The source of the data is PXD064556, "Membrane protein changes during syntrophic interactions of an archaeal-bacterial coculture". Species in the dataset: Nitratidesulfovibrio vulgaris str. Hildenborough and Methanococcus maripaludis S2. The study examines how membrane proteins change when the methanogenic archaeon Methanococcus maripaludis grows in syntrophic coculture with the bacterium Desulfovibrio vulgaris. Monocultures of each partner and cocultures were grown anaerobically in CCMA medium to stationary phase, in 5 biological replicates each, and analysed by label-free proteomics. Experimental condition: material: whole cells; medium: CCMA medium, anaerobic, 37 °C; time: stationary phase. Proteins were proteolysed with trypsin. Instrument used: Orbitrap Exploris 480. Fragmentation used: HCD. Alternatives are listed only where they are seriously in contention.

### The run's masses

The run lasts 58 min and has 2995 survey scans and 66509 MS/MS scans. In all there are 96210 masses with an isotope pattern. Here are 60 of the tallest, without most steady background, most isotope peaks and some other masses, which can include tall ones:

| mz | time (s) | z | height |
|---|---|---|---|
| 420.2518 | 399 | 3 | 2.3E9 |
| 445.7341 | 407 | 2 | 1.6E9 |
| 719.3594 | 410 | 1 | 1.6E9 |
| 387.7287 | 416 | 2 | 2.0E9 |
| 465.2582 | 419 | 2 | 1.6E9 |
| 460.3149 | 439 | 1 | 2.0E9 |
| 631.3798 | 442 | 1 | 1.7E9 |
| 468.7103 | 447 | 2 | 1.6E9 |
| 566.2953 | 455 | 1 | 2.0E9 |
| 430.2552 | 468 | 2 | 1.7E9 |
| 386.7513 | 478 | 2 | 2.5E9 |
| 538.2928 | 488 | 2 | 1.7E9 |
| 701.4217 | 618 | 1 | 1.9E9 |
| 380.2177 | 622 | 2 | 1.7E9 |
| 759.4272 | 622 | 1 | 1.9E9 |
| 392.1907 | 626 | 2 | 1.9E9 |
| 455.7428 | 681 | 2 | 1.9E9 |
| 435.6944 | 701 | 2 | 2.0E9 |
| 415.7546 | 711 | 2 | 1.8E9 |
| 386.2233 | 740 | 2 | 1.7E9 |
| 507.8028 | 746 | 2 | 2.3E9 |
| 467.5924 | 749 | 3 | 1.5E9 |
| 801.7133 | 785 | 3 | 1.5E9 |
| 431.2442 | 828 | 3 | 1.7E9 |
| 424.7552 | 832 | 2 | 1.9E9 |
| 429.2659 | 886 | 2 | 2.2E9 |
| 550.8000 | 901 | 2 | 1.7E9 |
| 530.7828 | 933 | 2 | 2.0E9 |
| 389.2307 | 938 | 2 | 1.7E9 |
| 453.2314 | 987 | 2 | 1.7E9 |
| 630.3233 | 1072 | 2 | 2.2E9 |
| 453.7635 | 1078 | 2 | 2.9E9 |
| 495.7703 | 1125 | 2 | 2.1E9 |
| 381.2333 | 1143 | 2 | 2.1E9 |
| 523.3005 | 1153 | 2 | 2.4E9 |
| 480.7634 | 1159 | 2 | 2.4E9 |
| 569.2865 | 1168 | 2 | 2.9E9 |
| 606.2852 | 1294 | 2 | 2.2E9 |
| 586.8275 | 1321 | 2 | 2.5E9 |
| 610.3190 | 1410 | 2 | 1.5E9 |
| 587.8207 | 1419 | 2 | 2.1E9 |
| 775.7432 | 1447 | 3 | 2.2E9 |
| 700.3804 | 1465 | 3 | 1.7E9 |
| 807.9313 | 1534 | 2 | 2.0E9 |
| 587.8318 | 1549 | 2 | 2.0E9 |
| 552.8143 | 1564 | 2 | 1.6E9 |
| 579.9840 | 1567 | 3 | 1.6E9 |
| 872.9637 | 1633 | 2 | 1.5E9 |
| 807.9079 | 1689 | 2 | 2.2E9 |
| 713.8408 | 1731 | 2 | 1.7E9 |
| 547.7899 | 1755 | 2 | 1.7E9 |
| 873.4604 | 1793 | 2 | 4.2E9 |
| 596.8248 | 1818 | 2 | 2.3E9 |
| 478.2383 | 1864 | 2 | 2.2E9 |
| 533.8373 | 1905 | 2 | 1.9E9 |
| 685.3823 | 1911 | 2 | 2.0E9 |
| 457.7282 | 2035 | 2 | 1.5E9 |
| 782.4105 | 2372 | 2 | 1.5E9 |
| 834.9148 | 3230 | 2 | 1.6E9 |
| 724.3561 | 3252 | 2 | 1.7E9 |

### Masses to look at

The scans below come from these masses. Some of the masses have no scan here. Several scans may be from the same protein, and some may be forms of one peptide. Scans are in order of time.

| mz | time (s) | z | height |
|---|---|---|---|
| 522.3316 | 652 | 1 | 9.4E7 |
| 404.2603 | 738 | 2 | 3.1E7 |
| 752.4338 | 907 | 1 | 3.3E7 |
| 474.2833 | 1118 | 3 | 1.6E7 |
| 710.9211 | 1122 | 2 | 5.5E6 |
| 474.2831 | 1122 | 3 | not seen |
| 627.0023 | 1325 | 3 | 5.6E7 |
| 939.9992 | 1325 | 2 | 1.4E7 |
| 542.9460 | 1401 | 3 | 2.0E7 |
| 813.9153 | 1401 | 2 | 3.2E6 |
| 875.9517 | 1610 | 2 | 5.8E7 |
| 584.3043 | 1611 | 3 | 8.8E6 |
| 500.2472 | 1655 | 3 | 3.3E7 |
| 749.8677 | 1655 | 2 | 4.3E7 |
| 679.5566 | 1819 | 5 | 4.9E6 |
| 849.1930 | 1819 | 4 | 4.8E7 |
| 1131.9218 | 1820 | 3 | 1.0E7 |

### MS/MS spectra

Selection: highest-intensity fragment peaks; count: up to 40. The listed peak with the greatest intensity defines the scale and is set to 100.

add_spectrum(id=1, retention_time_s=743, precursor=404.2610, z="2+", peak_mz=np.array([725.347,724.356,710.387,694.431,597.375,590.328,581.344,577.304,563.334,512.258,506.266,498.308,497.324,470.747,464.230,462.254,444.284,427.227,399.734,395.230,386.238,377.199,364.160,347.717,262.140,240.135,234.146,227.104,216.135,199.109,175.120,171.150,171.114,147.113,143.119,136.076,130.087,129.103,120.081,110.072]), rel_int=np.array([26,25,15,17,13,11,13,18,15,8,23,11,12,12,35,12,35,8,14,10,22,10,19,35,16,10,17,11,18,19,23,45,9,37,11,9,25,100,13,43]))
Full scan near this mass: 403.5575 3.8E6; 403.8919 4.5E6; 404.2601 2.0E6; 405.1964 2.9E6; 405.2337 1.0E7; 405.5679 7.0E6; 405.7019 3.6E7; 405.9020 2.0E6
Identified fragments: 110.072: immonium H, 129.103: y1-H2O, 130.087: y1-NH3, 147.113: y1, 347.717: y6 2+, 498.308: y4, 597.375: y5, 694.431: y6
Candidates, best first: {"LPVLHTK": 0.98}
Protein: DNA-directed RNA polymerase subunit beta (rpoB, Q727C7, Nitratidesulfovibrio vulgaris)

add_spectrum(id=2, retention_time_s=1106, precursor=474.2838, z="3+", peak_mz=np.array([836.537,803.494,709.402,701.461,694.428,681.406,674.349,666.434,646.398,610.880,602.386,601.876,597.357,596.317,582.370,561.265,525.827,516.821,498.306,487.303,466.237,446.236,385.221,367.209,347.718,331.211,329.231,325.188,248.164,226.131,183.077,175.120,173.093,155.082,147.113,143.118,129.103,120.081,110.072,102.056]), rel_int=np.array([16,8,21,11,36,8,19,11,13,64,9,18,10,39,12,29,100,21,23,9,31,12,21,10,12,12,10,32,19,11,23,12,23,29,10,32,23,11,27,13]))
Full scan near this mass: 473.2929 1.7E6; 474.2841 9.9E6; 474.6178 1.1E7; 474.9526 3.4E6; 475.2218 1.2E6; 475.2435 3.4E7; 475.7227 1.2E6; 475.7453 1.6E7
Relative to scan 1, this peptide measures about 613.32 Da heavier. Shared peaks include that scan's y1, y4, y6 and y6 2+.
Identified fragments: 102.056: a1, 110.072: immonium H, 129.103: y1-H2O, 147.113: y1, 173.093: a2, 183.077: b2-H2O, 248.164: y2, 347.718: y6 2+, 367.209: y3-H2O, 385.221: y3, 498.306: y4, 516.821: y9-H2O 2+, 525.827: y9 2+, 582.370: y10 2+, 596.317: b6-H2O, 601.876: y11-H2O 2+, 610.880: y11 2+, 646.398: y12 2+, 694.428: y6, 709.402: b7-H2O
Candidates, best first: {"EAGISRLPVLHTK": 0.99}
Protein: DNA-directed RNA polymerase subunit beta (rpoB, Q727C7, Nitratidesulfovibrio vulgaris)
Probable co-eluting peptide: QFIDDGVR, 2+, precursor 475.25. Ions: 175.120: y1, 331.211: y3, 446.236: y4, 561.265: y5, 674.349: y6

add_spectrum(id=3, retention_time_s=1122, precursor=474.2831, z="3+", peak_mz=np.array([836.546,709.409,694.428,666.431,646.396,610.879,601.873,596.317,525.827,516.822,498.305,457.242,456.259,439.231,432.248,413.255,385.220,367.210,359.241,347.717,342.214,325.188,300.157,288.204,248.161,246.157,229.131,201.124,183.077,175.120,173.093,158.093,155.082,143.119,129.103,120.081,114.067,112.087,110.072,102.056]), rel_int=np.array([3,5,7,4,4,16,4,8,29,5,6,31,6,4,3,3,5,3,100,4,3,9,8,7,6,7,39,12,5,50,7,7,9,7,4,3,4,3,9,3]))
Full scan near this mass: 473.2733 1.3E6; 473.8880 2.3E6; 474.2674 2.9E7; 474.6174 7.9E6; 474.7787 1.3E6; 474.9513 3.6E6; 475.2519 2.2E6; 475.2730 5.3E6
The same precursor as scan 2 and at about the same time. The peaks in common include that scan's y2, y3, y4, y6, y6 2+, y9 2+, y11 2+ and y12 2+.
Identified fragments: 102.056: a1, 110.072: immonium H, 112.087: immonium R-NH3, 129.103: y1-H2O, 173.093: a2, 183.077: b2-H2O, 248.161: y2, 347.717: y6 2+, 367.210: y3-H2O, 385.220: y3, 498.305: y4, 516.822: y9-H2O 2+, 525.827: y9 2+, 596.317: b6-H2O, 601.873: y11-H2O 2+, 610.879: y11 2+, 646.396: y12 2+, 694.428: y6
Candidates, best first: {"EAGISRLPVLHTK": 0.99}
Protein: DNA-directed RNA polymerase subunit beta (rpoB, Q727C7, Nitratidesulfovibrio vulgaris)

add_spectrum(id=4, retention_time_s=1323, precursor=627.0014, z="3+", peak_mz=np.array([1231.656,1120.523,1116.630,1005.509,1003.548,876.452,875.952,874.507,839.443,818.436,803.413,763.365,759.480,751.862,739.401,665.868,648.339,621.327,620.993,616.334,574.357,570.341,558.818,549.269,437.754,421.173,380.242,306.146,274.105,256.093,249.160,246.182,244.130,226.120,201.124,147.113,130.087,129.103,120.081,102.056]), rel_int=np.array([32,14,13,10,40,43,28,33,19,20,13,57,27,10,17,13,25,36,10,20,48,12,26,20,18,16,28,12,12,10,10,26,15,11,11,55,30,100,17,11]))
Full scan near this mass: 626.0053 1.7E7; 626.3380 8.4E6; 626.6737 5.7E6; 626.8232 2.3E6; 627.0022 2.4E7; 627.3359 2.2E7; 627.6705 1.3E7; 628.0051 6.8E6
Identified fragments: 102.056: immonium E, 120.081: immonium F, 129.103: y1-H2O, 130.087: y1-NH3, 147.113: y1, 226.120: b2-H2O, 244.130: b2, 246.182: y2, 256.093: int(DSA-H2O), 274.105: int(DSA), 306.146: int(SAF), 380.242: y8 2+, 421.173: int(DSAF), 437.754: y9 2+, 549.269: b5, 558.818: y11 2+, 574.357: y6, 616.334: y12 2+, 620.993: p-H2O 3+, 621.327: p-NH3 3+, 648.339: b6, 665.868: y13 2+, 739.401: y14 2+, 751.862: b15-H2O 2+, 759.480: y8, 763.365: b7, 818.436: y16 2+, 874.507: y9, 875.952: y17 2+, 876.452: b8, 1003.548: y10, 1116.630: y11, 1120.523: b10, 1231.656: y12
Candidates, best first: {"KDSAFVDIEDGKGGTIVK": 0.99}
Protein: DNA-directed RNA polymerase subunit beta (rpoB, Q727C7, Nitratidesulfovibrio vulgaris)

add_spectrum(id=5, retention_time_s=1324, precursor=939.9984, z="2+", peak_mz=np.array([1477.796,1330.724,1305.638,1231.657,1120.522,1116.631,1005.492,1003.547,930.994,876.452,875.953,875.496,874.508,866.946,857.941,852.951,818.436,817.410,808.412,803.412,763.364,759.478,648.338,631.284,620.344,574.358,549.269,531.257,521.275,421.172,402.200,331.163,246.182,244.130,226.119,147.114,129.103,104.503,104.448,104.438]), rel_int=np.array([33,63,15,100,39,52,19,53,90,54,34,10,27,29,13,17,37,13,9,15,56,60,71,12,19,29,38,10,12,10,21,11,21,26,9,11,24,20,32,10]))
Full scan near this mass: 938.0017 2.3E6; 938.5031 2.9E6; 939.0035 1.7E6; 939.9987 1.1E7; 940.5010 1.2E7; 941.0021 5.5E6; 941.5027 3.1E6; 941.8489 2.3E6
The same neutral mass as scan 4, at another charge and at about the same time. Recurring here: that scan's y6, y8, y9, y10, y11, y12, y16 2+ and y17 2+.
Identified fragments: 129.103: y1-H2O, 147.114: y1, 226.119: b2-H2O, 244.130: b2, 246.182: y2, 331.163: b3, 402.200: b4, 421.172: int(DSAF), 521.275: a5, 531.257: b5-H2O, 549.269: b5, 574.358: y6, 620.344: a6, 648.338: b6, 759.478: y8, 763.364: b7, 808.412: b16-H2O 2+, 817.410: b16 2+, 818.436: y16 2+, 857.941: b17-H2O 2+, 866.946: b17 2+, 874.508: y9, 875.953: y17 2+, 876.452: b8, 930.994: p-H2O 2+, 1003.547: y10, 1005.492: b9, 1116.631: y11, 1120.522: b10, 1231.657: y12, 1305.638: b12, 1330.724: y13, 1477.796: y14
Candidates, best first: {"KDSAFVDIEDGKGGTIVK": 0.99}
Protein: DNA-directed RNA polymerase subunit beta (rpoB, Q727C7, Nitratidesulfovibrio vulgaris)

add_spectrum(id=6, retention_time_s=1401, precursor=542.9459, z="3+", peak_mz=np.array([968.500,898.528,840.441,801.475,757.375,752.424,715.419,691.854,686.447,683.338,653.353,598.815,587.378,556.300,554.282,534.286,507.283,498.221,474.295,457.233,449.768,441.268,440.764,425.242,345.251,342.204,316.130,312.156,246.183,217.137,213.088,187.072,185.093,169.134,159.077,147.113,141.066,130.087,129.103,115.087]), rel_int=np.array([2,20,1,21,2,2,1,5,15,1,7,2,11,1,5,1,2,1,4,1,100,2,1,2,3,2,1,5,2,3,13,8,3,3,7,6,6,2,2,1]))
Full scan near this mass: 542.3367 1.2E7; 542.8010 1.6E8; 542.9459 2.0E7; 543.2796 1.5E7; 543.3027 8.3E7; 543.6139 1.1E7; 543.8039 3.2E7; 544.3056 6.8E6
Identified fragments: 129.103: y1-H2O, 130.087: y1-NH3, 147.113: y1, 217.137: a2, 534.286: y8 2+, 598.815: y9 2+, 683.338: y10-NH3 2+, 691.854: y10 2+, 757.375: y11 2+, 840.441: y6, 968.500: y7
Candidates, best first: {"LMWEVQKDMYRK": 0.90}
Protein: DNA-directed RNA polymerase subunit beta (rpoB, Q727C7, Nitratidesulfovibrio vulgaris)
Probable co-eluting peptide: ADPDVIEVVK, 2+, precursor 542.80. Ions: 187.072: b2, 246.183: y2, 345.251: y3, 474.295: y4, 498.221: b5, 587.378: y5, 686.447: y6, 801.475: y7, 898.528: y8

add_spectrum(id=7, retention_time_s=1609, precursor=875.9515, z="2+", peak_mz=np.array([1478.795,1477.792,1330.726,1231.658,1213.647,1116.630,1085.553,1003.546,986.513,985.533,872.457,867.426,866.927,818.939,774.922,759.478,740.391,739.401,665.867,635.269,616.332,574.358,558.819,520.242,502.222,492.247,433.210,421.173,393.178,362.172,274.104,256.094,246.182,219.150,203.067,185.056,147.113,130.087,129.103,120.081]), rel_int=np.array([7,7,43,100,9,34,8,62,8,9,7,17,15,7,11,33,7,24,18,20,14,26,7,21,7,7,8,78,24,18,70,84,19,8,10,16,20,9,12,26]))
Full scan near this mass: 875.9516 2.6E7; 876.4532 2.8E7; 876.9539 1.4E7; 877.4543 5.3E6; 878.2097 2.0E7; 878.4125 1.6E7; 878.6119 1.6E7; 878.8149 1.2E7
Against scan 5, this peptide measures about 128.09 Da lighter. Recurring here: scan 5's y2, y6, y8, y10, y11, y12, y13 and y14. Shifted by that mass: that scan's b3 to 203.067 (b2 here), b4 to 274.104 (b3 here), b5 to 421.173 (b4 here), b6 to 520.242 (b5 here), b7 to 635.269 (b6 here).
Identified fragments: 120.081: immonium F, 129.103: y1-H2O, 130.087: y1-NH3, 147.113: y1, 185.056: b2-H2O, 203.067: b2, 246.182: y2, 256.094: b3-H2O, 274.104: b3, 362.172: int(FVD), 393.178: a4, 421.173: b4, 433.210: int(AFVD), 492.247: a5, 520.242: b5, 558.819: y11 2+, 574.358: y6, 616.332: y12 2+, 635.269: b6, 665.867: y13 2+, 739.401: y14 2+, 759.478: y8, 774.922: y15 2+, 985.533: y10-H2O, 986.513: y10-NH3, 1003.546: y10, 1116.630: y11, 1213.647: y12-H2O, 1231.658: y12, 1330.726: y13, 1477.792: y14, 1478.795: y14 isotope
Candidates, best first: {"DSAFVDIEDGKGGTIVK": 0.99}
Protein: DNA-directed RNA polymerase subunit beta (rpoB, Q727C7, Nitratidesulfovibrio vulgaris)

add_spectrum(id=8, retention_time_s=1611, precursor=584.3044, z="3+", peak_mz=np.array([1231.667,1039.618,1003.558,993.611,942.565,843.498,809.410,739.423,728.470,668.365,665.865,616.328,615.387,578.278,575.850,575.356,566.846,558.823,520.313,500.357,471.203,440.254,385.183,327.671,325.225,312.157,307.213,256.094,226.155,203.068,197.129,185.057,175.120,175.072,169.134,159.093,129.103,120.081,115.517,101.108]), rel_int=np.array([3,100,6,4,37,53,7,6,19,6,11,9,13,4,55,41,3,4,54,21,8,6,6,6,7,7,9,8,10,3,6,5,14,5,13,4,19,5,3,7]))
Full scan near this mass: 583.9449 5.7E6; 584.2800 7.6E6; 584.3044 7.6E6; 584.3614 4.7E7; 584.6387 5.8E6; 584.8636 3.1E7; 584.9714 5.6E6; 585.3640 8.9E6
The same neutral mass as scan 7, at another charge and at about the same time. Recurring here: scan 7's b2, y10, y11 2+, y12, y12 2+ and y13 2+.
Identified fragments: 101.108: immonium K, 120.081: immonium F, 129.103: y1-H2O, 175.072: a2, 185.057: b2-H2O, 203.068: b2, 256.094: b3-H2O, 558.823: y11 2+, 616.328: y12 2+, 665.865: y13 2+, 1003.558: y10, 1231.667: y12
Candidates, best first: {"DSAFVDIEDGKGGTIVK": 0.90}
Protein: DNA-directed RNA polymerase subunit beta (rpoB, Q727C7, Nitratidesulfovibrio vulgaris)
Probable co-eluting peptide: KPVDIDILVR, 2+, precursor 584.36. Ions: 175.120: y1, 226.155: b2, 325.225: b3, 440.254: b4, 500.357: y4, 615.387: y5, 668.365: b6, 728.470: y6, 843.498: y7, 993.611: b9, 1039.618: y9

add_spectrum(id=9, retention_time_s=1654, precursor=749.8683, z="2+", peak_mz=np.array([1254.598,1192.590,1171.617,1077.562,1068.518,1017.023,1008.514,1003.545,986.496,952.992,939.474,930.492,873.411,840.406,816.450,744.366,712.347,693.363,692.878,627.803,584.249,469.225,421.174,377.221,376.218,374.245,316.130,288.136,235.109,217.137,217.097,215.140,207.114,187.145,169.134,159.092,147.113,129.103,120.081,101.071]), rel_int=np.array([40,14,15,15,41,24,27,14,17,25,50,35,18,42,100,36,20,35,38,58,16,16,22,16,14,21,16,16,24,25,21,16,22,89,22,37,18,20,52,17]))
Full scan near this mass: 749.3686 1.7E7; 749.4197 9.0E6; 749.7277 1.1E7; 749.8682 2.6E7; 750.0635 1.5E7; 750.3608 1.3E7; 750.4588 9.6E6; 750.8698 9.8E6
Against scan 6, the neutral mass is about 128.09 Da lighter. Moved by the same mass, divided by the ion's charge: scan 6's y6 to 712.347 (y5 here), y7 to 840.406 (y6 here), y10 2+ to 627.803 (y9 2+ here).
Identified fragments: 101.071: immonium Q, 159.092: immonium W, 217.137: a2, 469.225: y3, 584.249: y4, 627.803: y9 2+, 712.347: y5, 840.406: y6, 939.474: y7, 1068.518: y8, 1254.598: y9
Candidates, best first: {"LMWEVQKDMYR": 0.99}
Protein: DNA-directed RNA polymerase subunit beta (rpoB, Q727C7, Nitratidesulfovibrio vulgaris)
Probable co-eluting peptide: TIQTLNELYGKIEPDNDRK, 3+, precursor 749.73. Ions: 147.113: y1, 215.140: b2, 744.366: y6, 873.411: y7, 986.496: y8, 1171.617: y10

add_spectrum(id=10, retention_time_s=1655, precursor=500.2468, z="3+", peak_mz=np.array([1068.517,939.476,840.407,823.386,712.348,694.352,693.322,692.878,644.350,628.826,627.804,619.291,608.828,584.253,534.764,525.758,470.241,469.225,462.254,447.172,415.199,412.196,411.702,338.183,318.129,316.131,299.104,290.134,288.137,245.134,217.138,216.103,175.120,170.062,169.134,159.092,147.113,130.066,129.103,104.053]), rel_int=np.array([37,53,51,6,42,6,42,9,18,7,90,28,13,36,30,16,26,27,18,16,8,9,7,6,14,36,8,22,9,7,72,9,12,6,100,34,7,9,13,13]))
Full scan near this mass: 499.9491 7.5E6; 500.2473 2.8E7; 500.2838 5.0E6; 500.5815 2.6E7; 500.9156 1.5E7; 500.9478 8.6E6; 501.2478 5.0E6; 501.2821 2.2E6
The same neutral mass as scan 9, at another charge and at about the same time. The peaks in common include scan 9's y3, y4, y5, y6, y7, y8 and y9 2+.
Identified fragments: 104.053: immonium M, 159.092: immonium W, 175.120: y1, 217.138: a2, 245.134: b2, 288.137: int(WE-CO), 290.134: int(MW-CO), 316.131: int(WE), 318.129: int(MW), 338.183: y2, 411.702: y6-H2O 2+, 412.196: y6-NH3 2+, 415.199: int(WEV), 447.172: int(MWE), 469.225: y3, 470.241: y7 2+, 525.758: y8-H2O 2+, 534.764: y8 2+, 584.253: y4, 619.291: y9-NH3 2+, 627.804: y9 2+, 693.322: y10 2+, 712.348: y5, 823.386: y6-NH3, 840.407: y6, 939.476: y7, 1068.517: y8
Candidates, best first: {"LMWEVQKDMYR": 0.99}
Protein: DNA-directed RNA polymerase subunit beta (rpoB, Q727C7, Nitratidesulfovibrio vulgaris)

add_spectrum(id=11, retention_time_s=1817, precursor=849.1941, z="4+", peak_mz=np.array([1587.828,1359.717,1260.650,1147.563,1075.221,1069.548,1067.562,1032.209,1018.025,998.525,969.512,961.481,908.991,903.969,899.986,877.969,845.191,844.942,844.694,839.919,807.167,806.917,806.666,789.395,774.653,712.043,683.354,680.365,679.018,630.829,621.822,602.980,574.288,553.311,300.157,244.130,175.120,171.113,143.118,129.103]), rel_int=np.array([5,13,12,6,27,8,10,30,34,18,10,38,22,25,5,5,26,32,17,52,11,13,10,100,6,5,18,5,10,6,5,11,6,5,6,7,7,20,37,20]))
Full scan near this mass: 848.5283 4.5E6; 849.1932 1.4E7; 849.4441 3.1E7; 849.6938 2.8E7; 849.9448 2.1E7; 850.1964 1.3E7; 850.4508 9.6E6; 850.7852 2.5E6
Identified fragments: 143.118: a2, 171.113: b2, 175.120: y1, 244.130: int(DK), 300.157: b3, 553.311: y9 2+, 574.288: b11 2+, 602.980: y15 3+, 621.822: b12-H2O 2+, 630.829: b12 2+, 679.018: y17 3+, 680.365: b13 2+, 683.354: y11 2+, 712.043: y18 3+, 789.395: y13 2+, 806.666: y28 4+, 806.917: y28 4+ isotope, 807.167: y28 4+ 2nd isotope, 839.919: y14 2+, 844.694: p-H2O 4+, 844.942: p-NH3 4+, 845.191: p-NH3 4+ isotope, 899.986: b17-H2O 2+, 903.969: y15 2+, 908.991: b17 2+, 961.481: y16 2+, 969.512: y25 3+, 998.525: y26 3+, 1018.025: y17 2+, 1032.209: y27 3+, 1067.562: y18 2+, 1075.221: y28 3+, 1147.563: b11, 1260.650: b12, 1359.717: b13, 1587.828: b15
Candidates, best first: {"GLETSSSLRDTLVLDKTPDMEAAQVEIYRR": 0.90}
Protein: DNA-directed RNA polymerase subunit beta (rpoB, Q727C7, Nitratidesulfovibrio vulgaris)

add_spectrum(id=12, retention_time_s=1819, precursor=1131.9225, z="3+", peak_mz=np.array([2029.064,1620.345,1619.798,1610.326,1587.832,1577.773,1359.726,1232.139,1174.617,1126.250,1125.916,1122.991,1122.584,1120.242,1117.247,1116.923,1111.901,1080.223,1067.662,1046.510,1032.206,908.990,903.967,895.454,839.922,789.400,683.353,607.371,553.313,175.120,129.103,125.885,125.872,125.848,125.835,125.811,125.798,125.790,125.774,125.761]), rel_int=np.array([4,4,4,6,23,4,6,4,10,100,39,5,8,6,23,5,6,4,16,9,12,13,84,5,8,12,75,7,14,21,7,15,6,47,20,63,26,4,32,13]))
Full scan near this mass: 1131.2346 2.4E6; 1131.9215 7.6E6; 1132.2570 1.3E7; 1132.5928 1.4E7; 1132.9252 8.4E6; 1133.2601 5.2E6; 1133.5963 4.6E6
The same neutral mass as scan 11, in a different charge state and at about the same time. The peaks in common include that scan's b17 2+, y1, y9 2+, y11 2+, y13 2+, y14 2+, y15 2+ and y27 3+.
Identified fragments: 175.120: y1, 553.313: y9 2+, 607.371: y4, 683.353: y11 2+, 789.400: y13 2+, 839.922: y14 2+, 895.454: y15-NH3 2+, 903.967: y15 2+, 908.990: b17 2+, 1032.206: y27 3+, 1046.510: b10, 1125.916: p-H2O 3+, 1126.250: p-NH3 3+, 1174.617: y20 2+, 1232.139: y21 2+, 1359.726: b13, 1577.773: y13, 1587.832: b15, 1610.326: b29 2+, 2029.064: b19
Candidates, best first: {"GLETSSSLRDTLVLDKTPDMEAAQVEIYRR": 0.90}
Protein: DNA-directed RNA polymerase subunit beta (rpoB, Q727C7, Nitratidesulfovibrio vulgaris)

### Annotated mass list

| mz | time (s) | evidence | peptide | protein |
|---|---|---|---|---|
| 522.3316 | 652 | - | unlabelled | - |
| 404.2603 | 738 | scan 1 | LPVLHTK | rpoB |
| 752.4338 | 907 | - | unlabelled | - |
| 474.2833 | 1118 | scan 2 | EAGISRLPVLHTK | rpoB |
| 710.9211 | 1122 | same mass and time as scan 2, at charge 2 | EAGISRLPVLHTK | rpoB |
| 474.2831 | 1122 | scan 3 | EAGISRLPVLHTK | rpoB |
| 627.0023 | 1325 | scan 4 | KDSAFVDIEDGKGGTIVK | rpoB |
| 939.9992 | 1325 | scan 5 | KDSAFVDIEDGKGGTIVK | rpoB |
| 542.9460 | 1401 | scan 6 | LMWEVQKDMYRK | rpoB |
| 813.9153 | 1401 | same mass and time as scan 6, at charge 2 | LMWEVQKDMYRK | rpoB |
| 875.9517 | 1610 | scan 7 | DSAFVDIEDGKGGTIVK | rpoB |
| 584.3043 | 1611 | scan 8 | DSAFVDIEDGKGGTIVK | rpoB |
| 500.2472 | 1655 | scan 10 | LMWEVQKDMYR | rpoB |
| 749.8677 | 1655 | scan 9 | LMWEVQKDMYR | rpoB |
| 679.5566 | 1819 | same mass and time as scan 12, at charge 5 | GLETSSSLRDTLVLDKTPDMEAAQVEIYRR | rpoB |
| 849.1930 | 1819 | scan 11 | GLETSSSLRDTLVLDKTPDMEAAQVEIYRR | rpoB |
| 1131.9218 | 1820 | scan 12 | GLETSSSLRDTLVLDKTPDMEAAQVEIYRR | rpoB |

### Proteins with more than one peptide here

- Scans 1, 2, 3, 4, 5, 6, 7, 8, 9, 10, 11 and 12: 7 peptides of DNA-directed RNA polymerase subunit beta (rpoB, Q727C7, Nitratidesulfovibrio vulgaris). These scans cover residues 236-264 and 327-369 of its 1372 residues.